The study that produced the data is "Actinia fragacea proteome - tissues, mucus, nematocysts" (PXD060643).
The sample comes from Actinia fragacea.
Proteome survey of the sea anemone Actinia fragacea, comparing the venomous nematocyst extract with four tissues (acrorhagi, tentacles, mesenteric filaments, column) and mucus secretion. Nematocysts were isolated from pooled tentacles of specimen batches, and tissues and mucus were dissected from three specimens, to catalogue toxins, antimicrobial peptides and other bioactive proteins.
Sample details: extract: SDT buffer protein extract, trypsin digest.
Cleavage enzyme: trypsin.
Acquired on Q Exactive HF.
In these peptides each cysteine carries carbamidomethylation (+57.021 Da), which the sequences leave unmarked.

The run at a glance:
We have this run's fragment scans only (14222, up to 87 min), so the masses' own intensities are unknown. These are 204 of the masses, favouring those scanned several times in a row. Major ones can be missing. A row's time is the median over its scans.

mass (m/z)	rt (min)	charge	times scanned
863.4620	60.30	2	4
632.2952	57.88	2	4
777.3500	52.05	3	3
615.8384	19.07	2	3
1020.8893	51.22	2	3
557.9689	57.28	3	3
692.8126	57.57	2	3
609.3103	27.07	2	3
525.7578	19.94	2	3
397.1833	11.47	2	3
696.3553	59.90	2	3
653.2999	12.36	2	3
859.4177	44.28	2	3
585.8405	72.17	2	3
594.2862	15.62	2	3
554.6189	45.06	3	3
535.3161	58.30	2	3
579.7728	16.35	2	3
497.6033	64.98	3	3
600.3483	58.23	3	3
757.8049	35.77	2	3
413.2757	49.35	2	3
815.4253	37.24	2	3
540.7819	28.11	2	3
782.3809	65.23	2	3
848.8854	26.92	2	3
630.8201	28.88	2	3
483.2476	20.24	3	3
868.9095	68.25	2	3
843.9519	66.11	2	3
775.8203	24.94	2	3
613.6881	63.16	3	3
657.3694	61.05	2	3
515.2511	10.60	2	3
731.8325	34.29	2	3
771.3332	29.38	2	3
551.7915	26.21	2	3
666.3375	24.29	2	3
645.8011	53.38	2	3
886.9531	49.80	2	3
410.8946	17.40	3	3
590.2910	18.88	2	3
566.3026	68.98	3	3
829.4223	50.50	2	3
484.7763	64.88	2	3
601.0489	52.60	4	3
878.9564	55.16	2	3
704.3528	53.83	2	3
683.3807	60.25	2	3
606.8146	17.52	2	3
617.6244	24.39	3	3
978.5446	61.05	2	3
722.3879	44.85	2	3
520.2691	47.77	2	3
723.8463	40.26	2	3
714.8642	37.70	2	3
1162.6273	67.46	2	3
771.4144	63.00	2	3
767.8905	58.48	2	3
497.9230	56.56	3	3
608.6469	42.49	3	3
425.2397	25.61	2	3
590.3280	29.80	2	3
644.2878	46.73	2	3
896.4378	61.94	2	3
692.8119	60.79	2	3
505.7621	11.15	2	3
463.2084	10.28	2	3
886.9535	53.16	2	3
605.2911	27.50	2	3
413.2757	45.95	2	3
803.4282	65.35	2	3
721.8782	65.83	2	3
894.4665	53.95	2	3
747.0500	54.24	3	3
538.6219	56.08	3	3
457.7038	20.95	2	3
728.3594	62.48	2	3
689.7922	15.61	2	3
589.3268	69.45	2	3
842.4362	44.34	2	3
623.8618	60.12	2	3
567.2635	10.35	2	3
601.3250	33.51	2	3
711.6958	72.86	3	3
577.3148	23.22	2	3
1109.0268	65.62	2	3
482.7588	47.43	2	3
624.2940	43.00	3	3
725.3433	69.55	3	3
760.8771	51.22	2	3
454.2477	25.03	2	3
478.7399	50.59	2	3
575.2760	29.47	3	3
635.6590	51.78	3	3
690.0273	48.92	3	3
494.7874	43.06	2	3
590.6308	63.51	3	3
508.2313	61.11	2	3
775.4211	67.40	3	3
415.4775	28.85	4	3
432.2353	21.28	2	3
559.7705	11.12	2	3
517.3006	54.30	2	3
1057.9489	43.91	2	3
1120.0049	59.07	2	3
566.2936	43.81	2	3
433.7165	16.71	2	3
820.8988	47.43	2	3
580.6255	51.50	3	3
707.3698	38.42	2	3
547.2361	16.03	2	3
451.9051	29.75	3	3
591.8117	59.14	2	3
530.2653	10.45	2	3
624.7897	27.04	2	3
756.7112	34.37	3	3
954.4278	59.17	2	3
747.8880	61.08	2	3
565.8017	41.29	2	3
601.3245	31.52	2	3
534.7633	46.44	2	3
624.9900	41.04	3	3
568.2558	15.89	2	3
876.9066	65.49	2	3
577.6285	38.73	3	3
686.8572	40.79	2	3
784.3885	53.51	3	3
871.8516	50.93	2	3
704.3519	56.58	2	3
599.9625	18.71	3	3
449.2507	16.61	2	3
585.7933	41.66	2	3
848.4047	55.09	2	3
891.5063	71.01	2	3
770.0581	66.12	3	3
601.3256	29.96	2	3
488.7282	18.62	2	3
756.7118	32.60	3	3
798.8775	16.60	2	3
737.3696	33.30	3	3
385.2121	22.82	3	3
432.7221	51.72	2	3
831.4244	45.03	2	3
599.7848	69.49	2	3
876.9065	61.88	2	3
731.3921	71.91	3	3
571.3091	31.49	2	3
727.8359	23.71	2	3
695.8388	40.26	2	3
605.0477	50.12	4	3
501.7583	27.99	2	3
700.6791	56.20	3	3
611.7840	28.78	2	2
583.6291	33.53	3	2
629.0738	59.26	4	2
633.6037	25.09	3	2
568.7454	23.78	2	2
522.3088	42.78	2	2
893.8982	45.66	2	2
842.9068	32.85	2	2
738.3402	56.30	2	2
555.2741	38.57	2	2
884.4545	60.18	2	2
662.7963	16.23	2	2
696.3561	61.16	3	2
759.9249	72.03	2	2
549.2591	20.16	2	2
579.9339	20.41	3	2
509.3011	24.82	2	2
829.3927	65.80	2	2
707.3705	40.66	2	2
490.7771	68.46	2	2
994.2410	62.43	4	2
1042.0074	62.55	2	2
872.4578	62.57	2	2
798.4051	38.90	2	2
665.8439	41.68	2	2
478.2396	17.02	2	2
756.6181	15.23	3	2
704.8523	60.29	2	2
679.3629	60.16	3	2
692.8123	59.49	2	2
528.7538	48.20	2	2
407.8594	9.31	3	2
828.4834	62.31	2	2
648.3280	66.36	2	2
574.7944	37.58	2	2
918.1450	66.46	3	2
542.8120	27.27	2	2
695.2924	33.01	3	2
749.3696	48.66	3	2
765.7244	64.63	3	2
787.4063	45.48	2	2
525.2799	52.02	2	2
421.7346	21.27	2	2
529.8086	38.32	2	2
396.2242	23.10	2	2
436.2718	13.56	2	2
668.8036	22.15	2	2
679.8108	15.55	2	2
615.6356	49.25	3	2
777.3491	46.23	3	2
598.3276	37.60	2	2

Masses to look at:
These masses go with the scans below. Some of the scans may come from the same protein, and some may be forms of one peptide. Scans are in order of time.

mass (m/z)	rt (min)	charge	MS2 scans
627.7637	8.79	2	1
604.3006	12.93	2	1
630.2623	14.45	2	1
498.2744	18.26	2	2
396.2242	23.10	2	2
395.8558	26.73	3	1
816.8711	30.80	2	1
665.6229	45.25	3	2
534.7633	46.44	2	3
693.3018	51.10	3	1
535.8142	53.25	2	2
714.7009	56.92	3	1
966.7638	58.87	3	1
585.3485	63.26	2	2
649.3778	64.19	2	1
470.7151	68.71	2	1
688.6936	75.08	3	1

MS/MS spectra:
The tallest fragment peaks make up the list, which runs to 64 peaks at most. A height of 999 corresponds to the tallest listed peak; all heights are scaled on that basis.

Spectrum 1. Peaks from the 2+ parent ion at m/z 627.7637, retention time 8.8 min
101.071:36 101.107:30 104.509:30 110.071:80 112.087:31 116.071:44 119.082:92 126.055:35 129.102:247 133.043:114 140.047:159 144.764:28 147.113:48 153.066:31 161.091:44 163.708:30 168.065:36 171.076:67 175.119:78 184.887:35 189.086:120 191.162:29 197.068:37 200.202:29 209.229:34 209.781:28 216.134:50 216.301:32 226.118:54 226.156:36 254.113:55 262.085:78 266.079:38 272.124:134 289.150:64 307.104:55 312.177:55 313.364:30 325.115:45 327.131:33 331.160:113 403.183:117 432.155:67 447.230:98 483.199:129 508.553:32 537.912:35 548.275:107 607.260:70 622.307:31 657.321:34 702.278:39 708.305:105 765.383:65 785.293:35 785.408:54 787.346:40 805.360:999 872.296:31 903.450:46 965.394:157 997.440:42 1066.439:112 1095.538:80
Explained peaks: {"175.119": "y1 +R", "447.230": "y5", "607.260": "y6 +C", "708.305": "y7 +T", "805.360": "y8 +P", "403.183": "y8(2+)", "965.394": "y9 +C", "483.199": "y9(2+)", "1066.439": "y10 +T", "189.086": "b2 +ST", "787.346": "y8-H2O", "171.076": "b2-H2O", "272.124": "b3-H2O", "432.155": "b4-H2O", "161.091": "a2", "262.085": "internal TC", "112.087": "Imm-R-NH3", "133.043": "Imm-C(cam)"}
First choice: STTCPTCGGTGR, 99%
From: Transmembrane protein 106B-like (LOC116299566, A0A6P8I678, Actinia tenebrosa)

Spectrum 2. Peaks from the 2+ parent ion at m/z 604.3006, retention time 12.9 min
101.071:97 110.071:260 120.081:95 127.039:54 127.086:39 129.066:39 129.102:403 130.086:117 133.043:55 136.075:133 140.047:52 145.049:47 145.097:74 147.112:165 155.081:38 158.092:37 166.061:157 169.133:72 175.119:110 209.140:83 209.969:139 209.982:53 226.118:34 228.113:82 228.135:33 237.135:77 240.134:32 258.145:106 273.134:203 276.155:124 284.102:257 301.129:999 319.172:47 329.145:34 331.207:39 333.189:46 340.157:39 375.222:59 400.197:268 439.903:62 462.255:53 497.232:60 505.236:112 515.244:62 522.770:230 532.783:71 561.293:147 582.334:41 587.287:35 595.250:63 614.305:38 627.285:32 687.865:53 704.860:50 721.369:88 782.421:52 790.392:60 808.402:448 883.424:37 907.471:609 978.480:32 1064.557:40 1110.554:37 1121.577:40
Explained peaks: {"147.112": "y1 +K", "276.155": "y2 +E", "375.222": "y3 +V", "462.255": "y4 +S", "721.369": "y7 +GTT", "808.402": "y8 +S", "907.471": "y9 +V", "522.770": "y10(2+) +H", "301.129": "b2 +YH", "400.197": "b3 +V", "129.102": "y1-H2O", "130.086": "y1-NH3", "258.145": "y2-H2O", "790.392": "y8-H2O", "627.285": "b6-H2O", "273.134": "a2", "209.140": "internal HV-CO", "237.135": "internal HV", "110.071": "Imm-H", "136.075": "Imm-Y"}
First choice: YHVSGTTSVEK, 99%
From: receptor protein-tyrosine kinase (LOC116287949, A0A6P8H4Q2, Actinia tenebrosa)

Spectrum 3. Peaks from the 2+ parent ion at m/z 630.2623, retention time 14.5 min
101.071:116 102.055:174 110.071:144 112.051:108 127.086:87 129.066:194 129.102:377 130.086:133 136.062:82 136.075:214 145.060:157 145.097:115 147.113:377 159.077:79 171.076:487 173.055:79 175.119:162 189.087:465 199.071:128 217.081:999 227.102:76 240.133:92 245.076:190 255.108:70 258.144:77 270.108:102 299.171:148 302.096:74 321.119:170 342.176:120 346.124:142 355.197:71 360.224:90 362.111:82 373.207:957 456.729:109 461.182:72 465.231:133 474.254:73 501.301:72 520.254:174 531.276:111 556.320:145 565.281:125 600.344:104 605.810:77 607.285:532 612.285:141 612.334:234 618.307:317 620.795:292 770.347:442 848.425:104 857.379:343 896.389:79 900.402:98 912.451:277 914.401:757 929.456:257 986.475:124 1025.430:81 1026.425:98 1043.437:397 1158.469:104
Explained peaks: {"147.113": "y1 +K", "360.224": "y3 +NV", "520.254": "y4 +C", "607.285": "y5 +S", "770.347": "y6 +Y", "857.379": "y7 +S", "914.401": "y8 +G", "1043.437": "y9 +E", "1158.469": "y10 +D", "217.081": "b2 +TD", "346.124": "b3 +E", "129.102": "y1-H2O", "130.086": "y1-NH3", "896.389": "y8-H2O", "1025.430": "y9-H2O", "1026.425": "y9-NH3", "199.071": "b2-H2O", "189.087": "a2", "145.060": "internal GS", "245.076": "internal DE", "302.096": "internal DEG", "362.111": "internal SCN", "461.182": "internal SCNV", "102.055": "Imm-E", "136.075": "Imm-Y"}
First choice: TDEGSYSCNVK, 99%
From: a variant or close relative of receptor protein-tyrosine kinase (LOC116287949, A0A6P8H4Q2, Actinia tenebrosa)

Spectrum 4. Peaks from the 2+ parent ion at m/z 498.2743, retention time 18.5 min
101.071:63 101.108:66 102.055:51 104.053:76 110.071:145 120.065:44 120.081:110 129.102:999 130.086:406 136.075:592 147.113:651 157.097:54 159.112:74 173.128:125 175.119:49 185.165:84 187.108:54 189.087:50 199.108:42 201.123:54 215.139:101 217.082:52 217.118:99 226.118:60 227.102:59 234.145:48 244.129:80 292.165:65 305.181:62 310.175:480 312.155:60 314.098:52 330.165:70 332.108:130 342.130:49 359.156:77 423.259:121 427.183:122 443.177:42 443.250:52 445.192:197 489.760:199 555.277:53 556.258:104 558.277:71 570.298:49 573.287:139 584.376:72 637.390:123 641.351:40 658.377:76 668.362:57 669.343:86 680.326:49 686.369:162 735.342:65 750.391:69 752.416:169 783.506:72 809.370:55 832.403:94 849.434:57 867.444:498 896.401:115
Explained peaks: {"147.113": "y1 +K", "310.175": "y2 +Y", "423.259": "y3 +L", "637.390": "y5 +TL", "752.416": "y6 +D", "867.444": "y7 +D", "244.129": "b2 +KD", "359.156": "b3 +D", "573.287": "b5 +TL", "686.369": "b6 +L", "849.434": "b7 +Y", "129.102": "y1-H2O", "130.086": "y1-NH3", "292.165": "y2-H2O", "226.118": "b2-H2O", "227.102": "b2-NH3", "342.130": "b3-NH3", "443.177": "b4-NH3", "555.277": "b5-H2O", "556.258": "b5-NH3", "668.362": "b6-H2O", "669.343": "b6-NH3", "832.403": "b7-NH3", "101.108": "a1", "658.377": "a6", "489.760": "prec-NH3(2+)", "189.087": "internal DT-CO", "215.139": "internal TL", "217.082": "internal DT", "312.155": "internal DTL-H2O", "314.098": "internal DDT-H2O", "330.165": "internal DTL", "332.108": "internal DDT", "443.250": "internal DTLL", "445.192": "internal DDTL", "136.075": "Imm-Y"}
First choice: KDDTLLYK, 99%
From: ZP domain-containing protein-like (LOC116286477, A0A6P8H8V9, Actinia tenebrosa)

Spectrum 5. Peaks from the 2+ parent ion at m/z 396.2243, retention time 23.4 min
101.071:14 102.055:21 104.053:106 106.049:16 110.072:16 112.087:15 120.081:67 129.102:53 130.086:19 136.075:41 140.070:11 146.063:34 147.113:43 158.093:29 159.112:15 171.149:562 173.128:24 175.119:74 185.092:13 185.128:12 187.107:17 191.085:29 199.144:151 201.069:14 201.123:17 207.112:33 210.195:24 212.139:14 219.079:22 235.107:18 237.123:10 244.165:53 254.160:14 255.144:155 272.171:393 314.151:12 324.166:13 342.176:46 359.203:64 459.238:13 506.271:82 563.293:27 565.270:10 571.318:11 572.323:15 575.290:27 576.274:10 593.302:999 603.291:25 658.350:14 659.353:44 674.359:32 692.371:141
Explained peaks: {"175.119": "y1 +R", "272.171": "y2 +P", "359.203": "y3 +S", "506.271": "y4 +F", "593.302": "y5 +S", "692.371": "y6 +V", "199.144": "b2 +VV", "158.093": "y1-NH3", "254.160": "y2-H2O", "255.144": "y2-NH3", "342.176": "y3-NH3", "575.290": "y5-H2O", "576.274": "y5-NH3", "674.359": "y6-H2O", "171.149": "a2", "159.112": "internal VS-CO", "185.092": "internal SP", "187.107": "internal VS", "207.112": "internal SF-CO", "235.107": "internal SF", "112.087": "Imm-R-NH3", "120.081": "Imm-F"}
First choice: VVSFSPR, 99%
From: ZP domain-containing protein-like (LOC116286477, A0A6P8H8V9, Actinia tenebrosa)

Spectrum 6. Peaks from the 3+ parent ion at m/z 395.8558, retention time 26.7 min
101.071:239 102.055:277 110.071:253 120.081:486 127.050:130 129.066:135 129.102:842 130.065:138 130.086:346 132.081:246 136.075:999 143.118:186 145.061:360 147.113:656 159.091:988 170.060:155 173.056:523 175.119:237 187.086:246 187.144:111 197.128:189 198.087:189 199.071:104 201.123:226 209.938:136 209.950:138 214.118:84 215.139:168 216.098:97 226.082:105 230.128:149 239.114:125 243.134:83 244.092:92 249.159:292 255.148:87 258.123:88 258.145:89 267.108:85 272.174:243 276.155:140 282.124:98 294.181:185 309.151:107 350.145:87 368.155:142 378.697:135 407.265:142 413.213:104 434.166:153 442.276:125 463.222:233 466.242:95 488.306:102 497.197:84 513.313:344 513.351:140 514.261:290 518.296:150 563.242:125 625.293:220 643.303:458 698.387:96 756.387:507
Explained peaks: no ion series assigned
First choice: not identified

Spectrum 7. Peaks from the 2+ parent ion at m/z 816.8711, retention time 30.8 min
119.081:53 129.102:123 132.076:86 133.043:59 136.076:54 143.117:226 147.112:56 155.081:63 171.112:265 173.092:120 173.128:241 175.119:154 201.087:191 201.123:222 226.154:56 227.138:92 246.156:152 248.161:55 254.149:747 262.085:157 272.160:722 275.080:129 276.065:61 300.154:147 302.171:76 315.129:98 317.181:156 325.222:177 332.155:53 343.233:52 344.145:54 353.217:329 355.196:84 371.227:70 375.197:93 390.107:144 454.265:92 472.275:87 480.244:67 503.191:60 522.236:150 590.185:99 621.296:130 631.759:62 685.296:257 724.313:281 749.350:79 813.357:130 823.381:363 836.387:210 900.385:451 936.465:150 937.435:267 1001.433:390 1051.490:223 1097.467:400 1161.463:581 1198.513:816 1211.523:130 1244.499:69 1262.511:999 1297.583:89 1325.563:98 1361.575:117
Explained peaks: {"175.119": "y1 +R", "246.156": "y2 +A", "375.197": "y3 +E", "522.236": "y4 +M[+15.9949]", "685.296": "y5 +Y", "813.357": "y6 +Q", "900.385": "y7 +S", "1001.433": "y8 +T", "1161.463": "y9 +C", "1262.511": "y10 +T", "631.759": "y10(2+)", "1361.575": "y11 +V", "171.112": "b2 +GL", "272.160": "b3 +T", "371.227": "b4 +V", "472.275": "b5 +T", "621.296": "y5-CH4SO", "749.350": "y6-CH4SO", "836.387": "y7-CH4SO", "937.435": "y8-CH4SO", "1097.467": "y9-CH4SO", "1198.513": "y10-CH4SO", "1244.499": "y10-H2O", "1297.583": "y11-CH4SO", "254.149": "b3-H2O", "353.217": "b4-H2O", "454.265": "b5-H2O", "143.117": "a2", "343.233": "a4", "173.092": "internal EA-CO", "173.128": "internal TV-CO", "201.087": "internal EA", "201.123": "internal TV", "262.085": "internal TC", "302.171": "internal TVT", "133.043": "Imm-C(cam)", "136.076": "Imm-Y"}
First choice: GLTVTCTSQYM[+15.9949]EAR, 99%
From: ZP domain-containing protein-like (LOC116286477, A0A6P8H8V9, Actinia tenebrosa)

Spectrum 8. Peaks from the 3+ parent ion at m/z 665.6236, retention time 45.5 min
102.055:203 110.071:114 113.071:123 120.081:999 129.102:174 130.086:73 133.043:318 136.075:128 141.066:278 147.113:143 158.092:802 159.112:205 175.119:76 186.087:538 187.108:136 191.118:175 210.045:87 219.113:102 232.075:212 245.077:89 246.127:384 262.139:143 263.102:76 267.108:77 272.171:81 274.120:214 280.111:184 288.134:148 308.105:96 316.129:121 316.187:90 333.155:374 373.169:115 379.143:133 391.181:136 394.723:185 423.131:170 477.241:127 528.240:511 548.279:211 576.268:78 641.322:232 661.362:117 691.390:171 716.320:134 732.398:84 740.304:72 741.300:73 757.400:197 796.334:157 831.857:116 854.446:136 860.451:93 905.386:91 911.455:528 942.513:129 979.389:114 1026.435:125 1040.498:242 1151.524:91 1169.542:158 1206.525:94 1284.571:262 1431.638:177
Explained peaks: {"147.113": "y1 +K", "979.389": "y8", "1206.525": "y11 +GGL", "274.120": "b2 +CI", "129.102": "y1-H2O", "130.086": "y1-NH3", "133.043": "a1", "246.127": "a2", "423.131": "internal FCD", "110.071": "Imm-H", "120.081": "Imm-F"}
First choice: CIVN[+0.9840]SDVGGLGTFCDDHK, 45%
From: Uncharacterized protein LOC116308183 (LOC116308183, A0A6P8J372, Actinia tenebrosa), if the peptide is right

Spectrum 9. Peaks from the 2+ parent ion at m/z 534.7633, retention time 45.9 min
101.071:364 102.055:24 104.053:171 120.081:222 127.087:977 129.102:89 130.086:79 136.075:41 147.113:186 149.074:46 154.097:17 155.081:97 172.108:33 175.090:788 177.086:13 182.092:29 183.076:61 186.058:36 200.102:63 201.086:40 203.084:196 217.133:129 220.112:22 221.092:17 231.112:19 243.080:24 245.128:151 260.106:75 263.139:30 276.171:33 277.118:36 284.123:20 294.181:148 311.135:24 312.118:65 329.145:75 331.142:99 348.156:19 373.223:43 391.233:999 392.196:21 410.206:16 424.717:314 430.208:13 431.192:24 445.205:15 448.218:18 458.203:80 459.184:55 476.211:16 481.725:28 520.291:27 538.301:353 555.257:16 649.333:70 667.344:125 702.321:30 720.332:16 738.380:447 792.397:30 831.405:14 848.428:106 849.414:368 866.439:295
Explained peaks: {"147.113": "y1 +K", "294.181": "y2 +F", "391.233": "y3 +P", "538.301": "y4 +F", "667.344": "y5 +E", "738.380": "y6 +A", "866.439": "y7 +Q", "203.084": "b2 +AM", "331.142": "b3 +Q", "129.102": "y1-H2O", "130.086": "y1-NH3", "276.171": "y2-H2O", "373.223": "y3-H2O", "520.291": "y4-H2O", "649.333": "y5-H2O", "848.428": "y7-H2O", "849.414": "y7-NH3", "424.717": "y7-H2O(2+)", "175.090": "a2", "172.108": "internal QA-CO", "183.076": "internal AE-H2O", "200.102": "internal QA", "201.086": "internal AE", "217.133": "internal FP-CO", "245.128": "internal FP", "260.106": "internal MQ", "277.118": "internal EF", "311.135": "internal QAE-H2O", "329.145": "internal QAE", "348.156": "internal AEF", "392.196": "internal FPF", "445.205": "internal AEFP", "476.211": "internal QAEF", "101.071": "Imm-Q", "102.055": "Imm-E", "104.053": "Imm-M", "120.081": "Imm-F"}
First choice: AMQAEFPFK, 99%
From: ZP domain-containing protein-like (LOC116286477, A0A6P8H8V9, Actinia tenebrosa)

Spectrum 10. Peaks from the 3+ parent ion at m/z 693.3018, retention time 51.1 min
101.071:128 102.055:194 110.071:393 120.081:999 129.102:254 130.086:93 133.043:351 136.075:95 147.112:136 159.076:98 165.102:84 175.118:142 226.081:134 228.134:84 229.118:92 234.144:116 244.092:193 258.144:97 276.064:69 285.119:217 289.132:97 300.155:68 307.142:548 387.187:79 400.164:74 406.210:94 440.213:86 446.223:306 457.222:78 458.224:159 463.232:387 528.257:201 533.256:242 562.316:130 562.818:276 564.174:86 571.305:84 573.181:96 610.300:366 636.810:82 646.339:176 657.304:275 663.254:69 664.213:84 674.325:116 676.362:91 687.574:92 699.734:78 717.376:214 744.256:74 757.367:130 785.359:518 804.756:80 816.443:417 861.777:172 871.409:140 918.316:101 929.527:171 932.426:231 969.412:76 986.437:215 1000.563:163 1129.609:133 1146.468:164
Explained peaks: {"147.112": "y1 +K", "307.142": "y2 +C", "406.210": "y3 +V", "463.232": "y4 +G", "610.300": "y5 +F", "757.367": "y6 +F", "871.409": "y7 +N", "986.437": "y8 +D", "1146.468": "y9 +C", "457.222": "b4", "528.257": "b5 +A", "657.304": "b6 +E", "785.359": "b7 +Q", "932.426": "b8 +F", "129.102": "y1-H2O", "130.086": "y1-NH3", "289.132": "y2-H2O", "969.412": "y8-NH3", "276.064": "internal CD", "400.164": "internal PCAA", "101.071": "Imm-Q", "102.055": "Imm-E", "120.081": "Imm-F", "133.043": "Imm-C(cam)"}
First choice: KPCAAEQFCDNFFGVCK, 99%
From: Uncharacterized protein LOC116308183 (LOC116308183, A0A6P8J372, Actinia tenebrosa)

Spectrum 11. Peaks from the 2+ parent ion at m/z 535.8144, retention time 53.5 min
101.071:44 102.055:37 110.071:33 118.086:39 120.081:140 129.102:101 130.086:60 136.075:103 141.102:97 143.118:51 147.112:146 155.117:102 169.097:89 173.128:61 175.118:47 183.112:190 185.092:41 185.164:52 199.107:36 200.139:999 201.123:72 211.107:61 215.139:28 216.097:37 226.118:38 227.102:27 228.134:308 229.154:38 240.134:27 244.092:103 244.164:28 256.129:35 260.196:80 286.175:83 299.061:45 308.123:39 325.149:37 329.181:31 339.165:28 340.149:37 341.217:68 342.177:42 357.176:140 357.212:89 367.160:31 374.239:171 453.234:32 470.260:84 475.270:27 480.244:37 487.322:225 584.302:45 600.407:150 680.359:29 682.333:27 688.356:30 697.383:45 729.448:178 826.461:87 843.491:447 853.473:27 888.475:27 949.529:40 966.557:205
Explained peaks: {"147.112": "y1 +K", "260.196": "y2 +I", "374.239": "y3 +N", "487.322": "y4 +L", "244.164": "y4(2+)", "600.407": "y5 +L", "729.448": "y6 +E", "843.491": "y7 +N", "228.134": "b2 +NL", "342.177": "b3 +N", "584.302": "b5 +EL", "697.383": "b6 +L", "129.102": "y1-H2O", "130.086": "y1-NH3", "357.212": "y3-NH3", "826.461": "y7-NH3", "211.107": "b2-NH3", "325.149": "b3-NH3", "680.359": "b6-NH3", "200.139": "a2", "216.097": "internal NE-CO", "244.092": "internal NE", "339.165": "internal LNE-H2O", "341.217": "internal LLN", "357.176": "internal LNE", "470.260": "internal LNEL", "102.055": "Imm-E"}
First choice: NLNELLNIK, 99%
From: ZP domain-containing protein-like (LOC116286477, A0A6P8H8V9, Actinia tenebrosa)

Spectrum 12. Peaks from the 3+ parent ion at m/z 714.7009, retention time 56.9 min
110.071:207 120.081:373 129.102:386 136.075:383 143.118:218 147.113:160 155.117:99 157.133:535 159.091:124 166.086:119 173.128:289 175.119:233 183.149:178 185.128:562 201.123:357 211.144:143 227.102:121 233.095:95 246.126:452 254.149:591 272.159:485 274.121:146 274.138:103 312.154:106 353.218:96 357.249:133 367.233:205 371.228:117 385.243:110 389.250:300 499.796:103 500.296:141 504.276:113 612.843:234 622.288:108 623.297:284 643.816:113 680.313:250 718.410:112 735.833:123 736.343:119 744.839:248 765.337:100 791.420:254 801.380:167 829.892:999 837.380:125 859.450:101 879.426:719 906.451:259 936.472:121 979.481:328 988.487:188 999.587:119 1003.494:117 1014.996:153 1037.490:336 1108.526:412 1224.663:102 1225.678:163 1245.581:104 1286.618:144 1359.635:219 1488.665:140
Explained peaks: {"175.119": "y1 +R", "389.250": "y3 +TL", "504.276": "y4 +D", "791.420": "y7 +SSL", "906.451": "y8 +D", "1037.490": "y9 +M", "1108.526": "y10 +A", "1245.581": "y11 +H", "623.297": "y11(2+)", "1359.635": "y13 +GG", "680.313": "y13(2+)", "1488.665": "y14 +E", "744.839": "y14(2+)", "801.380": "y15(2+) +I", "829.892": "y16(2+) +G", "879.426": "y17(2+) +V", "979.481": "y19(2+) +SL", "1014.996": "y20(2+) +A", "185.128": "b2 +IA", "272.159": "b3 +S", "385.243": "b4 +L", "735.833": "y14-H2O(2+)", "254.149": "b3-H2O", "367.233": "b4-H2O", "157.133": "a2", "357.249": "a4", "173.128": "internal SL-CO", "201.123": "internal SL", "371.228": "internal ASLV", "110.071": "Imm-H"}
First choice: IASLVGIEGGHAMDSSLDTLR, 99%
From: Dipeptidase (LOC116300617, A0A6P8IF81, Actinia tenebrosa)

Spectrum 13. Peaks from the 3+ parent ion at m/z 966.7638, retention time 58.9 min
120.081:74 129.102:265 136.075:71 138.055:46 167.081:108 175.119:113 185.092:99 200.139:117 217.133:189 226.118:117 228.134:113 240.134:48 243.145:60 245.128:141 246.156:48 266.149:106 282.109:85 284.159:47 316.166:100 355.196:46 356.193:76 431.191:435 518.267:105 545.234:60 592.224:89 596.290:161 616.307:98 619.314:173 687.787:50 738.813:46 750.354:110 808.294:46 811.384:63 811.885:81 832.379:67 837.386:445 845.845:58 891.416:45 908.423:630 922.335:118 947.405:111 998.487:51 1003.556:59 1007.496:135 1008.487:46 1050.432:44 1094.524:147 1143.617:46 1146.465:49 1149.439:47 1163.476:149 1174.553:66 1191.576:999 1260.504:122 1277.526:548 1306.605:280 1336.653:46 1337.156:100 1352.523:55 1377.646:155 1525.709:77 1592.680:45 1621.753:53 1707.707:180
Explained peaks: {"175.119": "y1 +R", "246.156": "y2 +A", "518.267": "y5 +SNA", "619.314": "y6 +T", "750.354": "y7 +M", "837.386": "y8 +S", "908.423": "y9 +A", "1007.496": "y10 +V", "1094.524": "y11 +S", "1191.576": "y12 +P", "596.290": "y12(2+)", "1306.605": "y13 +D", "1377.646": "y14 +A", "1621.753": "y16 +PF", "811.384": "y16(2+)", "356.193": "b3 +[+42.0106]-ANK", "616.307": "b5 +PY", "832.379": "b7 +TD", "947.405": "b8 +D", "1163.476": "b10 +SE", "1277.526": "b11 +N", "687.787": "b12(2+) +P", "1592.680": "b14 +FA", "1707.707": "b15 +D", "1174.553": "y12-NH3", "1146.465": "b10-NH3", "1260.504": "b11-NH3", "845.845": "b15-NH3(2+)", "167.081": "internal PS-H2O", "185.092": "internal PS", "217.133": "internal PF-CO", "243.145": "internal NK", "245.128": "internal PF", "266.149": "internal PSV-H2O", "284.159": "internal PSV", "316.166": "internal PFA", "355.196": "internal PSVA", "431.191": "internal PFAD", "592.224": "internal PYTDD", "120.081": "Imm-F", "136.075": "Imm-Y", "811.885": "y16(2+) 13C"}
First choice: [+42.0106]-ANKPYTDDSENPFADPSVASMTSNAAR, 99%
From: Secretory carrier-associated membrane protein (LOC116299979, A0A6P8IDT1, Actinia tenebrosa)

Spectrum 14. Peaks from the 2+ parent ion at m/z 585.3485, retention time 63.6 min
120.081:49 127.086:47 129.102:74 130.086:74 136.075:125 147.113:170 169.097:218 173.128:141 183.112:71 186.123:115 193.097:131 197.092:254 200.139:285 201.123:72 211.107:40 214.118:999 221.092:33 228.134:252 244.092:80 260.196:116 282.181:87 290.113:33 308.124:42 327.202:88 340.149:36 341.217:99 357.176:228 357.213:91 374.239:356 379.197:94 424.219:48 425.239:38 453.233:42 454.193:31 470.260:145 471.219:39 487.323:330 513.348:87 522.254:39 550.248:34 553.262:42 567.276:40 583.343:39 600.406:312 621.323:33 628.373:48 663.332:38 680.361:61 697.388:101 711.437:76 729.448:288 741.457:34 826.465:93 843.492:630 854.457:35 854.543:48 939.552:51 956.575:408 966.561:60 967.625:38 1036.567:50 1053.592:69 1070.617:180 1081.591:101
Compared with scan 11, the neutral mass is about 99.07 Da heavier. The peaks in common include scan 11's y1, y2, y3, y4, y5, y6 and y7. Shifted by that mass: that scan's b2 to 327.202 (b3 here).
Explained peaks: {"147.113": "y1 +K", "260.196": "y2 +I", "374.239": "y3 +N", "487.323": "y4 +L", "600.406": "y5 +L", "729.448": "y6 +E", "843.492": "y7 +N", "956.575": "y8 +L", "1070.617": "y9 +N", "214.118": "b2 +VN", "327.202": "b3 +L", "129.102": "y1-H2O", "130.086": "y1-NH3", "357.213": "y3-NH3", "711.437": "y6-H2O", "826.465": "y7-NH3", "939.552": "y8-NH3", "1053.592": "y9-NH3", "197.092": "b2-NH3", "424.219": "b4-NH3", "553.262": "b5-NH3", "186.123": "a2", "200.139": "internal NL-CO", "228.134": "internal NL", "244.092": "internal NE", "341.217": "internal LLN", "357.176": "internal LNE", "470.260": "internal LNEL", "471.219": "internal NLNE"}
First choice: VNLNELLNIK, 99%
From: ZP domain-containing protein-like (LOC116286477, A0A6P8H8V9, Actinia tenebrosa)

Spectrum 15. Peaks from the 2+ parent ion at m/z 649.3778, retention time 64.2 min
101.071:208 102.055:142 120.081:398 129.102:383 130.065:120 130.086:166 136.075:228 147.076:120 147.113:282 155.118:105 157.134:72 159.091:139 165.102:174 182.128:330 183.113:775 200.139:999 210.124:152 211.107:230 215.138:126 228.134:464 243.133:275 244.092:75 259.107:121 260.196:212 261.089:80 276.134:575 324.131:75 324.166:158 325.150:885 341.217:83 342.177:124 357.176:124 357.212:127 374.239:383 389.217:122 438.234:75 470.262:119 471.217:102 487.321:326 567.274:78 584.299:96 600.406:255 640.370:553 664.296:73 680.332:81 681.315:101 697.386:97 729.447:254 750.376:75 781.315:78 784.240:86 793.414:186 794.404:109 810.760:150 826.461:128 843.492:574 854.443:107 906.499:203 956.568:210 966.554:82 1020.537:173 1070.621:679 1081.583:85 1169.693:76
Compared with scan 14, this peptide measures about 128.06 Da heavier. The peaks in common include that scan's y2, y3, y4, y5, y6, y7, y8 and y9. Shifted by that mass: that scan's b2 to 342.177 (b3 here).
Explained peaks: {"147.113": "y1 +K", "260.196": "y2 +I", "374.239": "y3 +N", "487.321": "y4 +L", "600.406": "y5 +L", "729.447": "y6 +E", "843.492": "y7 +N", "956.568": "y8 +L", "1070.621": "y9 +N", "1169.693": "y10 +V", "228.134": "b2 +QV", "342.177": "b3 +N", "129.102": "y1-H2O", "130.086": "y1-NH3", "357.212": "y3-NH3", "826.461": "y7-NH3", "210.124": "b2-H2O", "211.107": "b2-NH3", "324.166": "b3-H2O", "325.150": "b3-NH3", "438.234": "b4-NH3", "680.332": "b6-H2O", "681.315": "b6-NH3", "793.414": "b7-H2O", "794.404": "b7-NH3", "906.499": "b8-H2O", "1020.537": "b9-H2O", "101.071": "a1", "200.139": "a2", "640.370": "prec-H2O(2+)", "215.138": "internal EL-CO", "243.133": "internal EL", "244.092": "internal NE", "341.217": "internal LLN", "357.176": "internal LNE", "470.262": "internal LNEL", "471.217": "internal NLNE", "102.055": "Imm-E"}
First choice: QVNLNELLNIK, 99%
From: ZP domain-containing protein-like (LOC116286477, A0A6P8H8V9, Actinia tenebrosa)

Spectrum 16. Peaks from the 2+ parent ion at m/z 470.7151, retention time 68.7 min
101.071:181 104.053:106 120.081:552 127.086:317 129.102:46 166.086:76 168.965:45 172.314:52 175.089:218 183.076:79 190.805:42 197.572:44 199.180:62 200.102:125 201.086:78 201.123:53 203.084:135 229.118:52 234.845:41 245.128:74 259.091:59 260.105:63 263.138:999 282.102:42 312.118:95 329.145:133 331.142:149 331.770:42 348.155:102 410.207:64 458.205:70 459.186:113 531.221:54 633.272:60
Relative to scan 9, the neutral mass is about 128.10 Da lighter. The peaks in common include scan 9's b2 and b3. Moved by the same mass: scan 9's y2 to 166.086 (y1 here), y3 to 263.138 (y2 here), y4 to 410.207 (y3 here).
Explained peaks: {"166.086": "y1 +F", "263.138": "y2 +P", "410.207": "y3 +F", "203.084": "b2 +AM", "331.142": "b3 +Q", "531.221": "b5 +AE", "245.128": "y2-H2O", "175.089": "a2", "183.076": "internal AE-H2O", "200.102": "internal QA", "201.086": "internal AE", "260.105": "internal MQ", "329.145": "internal QAE", "348.155": "internal AEF", "101.071": "Imm-Q", "104.053": "Imm-M", "120.081": "Imm-F"}
First choice: AMQAEFPF, 98%
From: ZP domain-containing protein-like (LOC116286477, A0A6P8H8V9, Actinia tenebrosa)

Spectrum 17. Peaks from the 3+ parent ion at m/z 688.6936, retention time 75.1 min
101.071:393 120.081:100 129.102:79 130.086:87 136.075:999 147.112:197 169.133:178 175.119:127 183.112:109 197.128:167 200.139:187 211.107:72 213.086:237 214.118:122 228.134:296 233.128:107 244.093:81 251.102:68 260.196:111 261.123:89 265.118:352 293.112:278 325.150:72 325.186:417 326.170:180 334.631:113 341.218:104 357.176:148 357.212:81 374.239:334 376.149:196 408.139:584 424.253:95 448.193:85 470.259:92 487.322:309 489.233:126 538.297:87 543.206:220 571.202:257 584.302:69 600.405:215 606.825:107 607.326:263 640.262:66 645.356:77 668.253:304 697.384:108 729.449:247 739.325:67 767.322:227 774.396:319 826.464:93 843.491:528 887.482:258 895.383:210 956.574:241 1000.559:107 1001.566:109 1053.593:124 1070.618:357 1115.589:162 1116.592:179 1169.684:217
Compared with scan 15, this peptide measures about 766.32 Da heavier. Shared peaks include scan 15's y3, y4, y5, y6, y7, y8, y9 and y10.
Explained peaks: {"147.112": "y1 +K", "260.196": "y2 +I", "374.239": "y3 +N", "487.322": "y4 +L", "600.405": "y5 +L", "729.449": "y6 +E", "843.491": "y7 +N", "956.574": "y8 +L", "1070.618": "y9 +N", "1169.684": "y10 +V", "293.112": "b2 +YE", "408.139": "b3 +D", "571.202": "b4 +Y", "668.253": "b5 +P", "767.322": "b6 +V", "895.383": "b7 +Q", "129.102": "y1-H2O", "130.086": "y1-NH3", "357.212": "y3-NH3", "826.464": "y7-NH3", "1053.593": "y9-NH3", "265.118": "a2", "543.206": "a4", "640.262": "a5", "739.325": "a6", "169.133": "internal PV-CO", "197.128": "internal PV", "200.139": "internal VQ-CO", "214.118": "internal VN", "228.134": "internal VQ", "233.128": "internal YP-CO", "244.093": "internal NE", "261.123": "internal YP", "325.186": "internal PVQ", "341.218": "internal LLN", "357.176": "internal LNE", "376.149": "internal DYP", "424.253": "internal PVQV", "470.259": "internal LNEL", "538.297": "internal PVQVN", "101.071": "Imm-Q", "136.075": "Imm-Y"}
First choice: YEDYPVQVNLNELLNIK, 99%
From: ZP domain-containing protein-like (LOC116286477, A0A6P8H8V9, Actinia tenebrosa)

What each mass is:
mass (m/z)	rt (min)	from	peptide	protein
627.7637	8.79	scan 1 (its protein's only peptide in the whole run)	STTCPTCGGTGR	Transmembrane protein 106B-like (A0A6P8I678) (rests on one peptide)
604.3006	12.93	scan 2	YHVSGTTSVEK	receptor protein-tyrosine kinase (A0A6P8H4Q2)
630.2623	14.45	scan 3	TDEGSYSCNVK	a variant or close relative of receptor protein-tyrosine kinase (A0A6P8H4Q2)
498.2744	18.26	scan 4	KDDTLLYK	ZP domain-containing protein-like (A0A6P8H8V9)
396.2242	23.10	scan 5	VVSFSPR	ZP domain-containing protein-like (A0A6P8H8V9)
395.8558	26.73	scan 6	unknown	-
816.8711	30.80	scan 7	GLTVTCTSQYM[+15.9949]EAR	ZP domain-containing protein-like (A0A6P8H8V9)
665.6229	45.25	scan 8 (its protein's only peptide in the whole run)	CIVN[+0.9840]SDVGGLGTFCDDHK (only a guess)	Uncharacterized protein LOC116308183 (A0A6P8J372), if the peptide is right (rests on one peptide)
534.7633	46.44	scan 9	AMQAEFPFK	ZP domain-containing protein-like (A0A6P8H8V9)
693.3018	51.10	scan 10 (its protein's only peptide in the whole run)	KPCAAEQFCDNFFGVCK	Uncharacterized protein LOC116308183 (A0A6P8J372) (rests on one peptide)
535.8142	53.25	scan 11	NLNELLNIK	ZP domain-containing protein-like (A0A6P8H8V9)
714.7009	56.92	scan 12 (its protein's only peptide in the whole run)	IASLVGIEGGHAMDSSLDTLR	Dipeptidase (A0A6P8IF81) (rests on one peptide)
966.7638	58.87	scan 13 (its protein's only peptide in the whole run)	[+42.0106]-ANKPYTDDSENPFADPSVASMTSNAAR	Secretory carrier-associated membrane protein (A0A6P8IDT1) (rests on one peptide)
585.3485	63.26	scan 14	VNLNELLNIK	ZP domain-containing protein-like (A0A6P8H8V9)
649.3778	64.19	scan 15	QVNLNELLNIK	ZP domain-containing protein-like (A0A6P8H8V9)
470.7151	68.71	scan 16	AMQAEFPF	ZP domain-containing protein-like (A0A6P8H8V9)
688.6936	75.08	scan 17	YEDYPVQVNLNELLNIK	ZP domain-containing protein-like (A0A6P8H8V9)

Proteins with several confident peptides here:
- Scans 2 and 3: 2 peptides of receptor protein-tyrosine kinase (LOC116287949, A0A6P8H4Q2, Actinia tenebrosa) or of its close relatives.
- Scans 4, 5, 7, 9, 11, 14, 15, 16 and 17: 9 peptides of ZP domain-containing protein-like (LOC116286477, A0A6P8H8V9, Actinia tenebrosa). These scans cover residues 48-61, 134-142, 153-159, 189-205 and 246-253 of its 392 residues.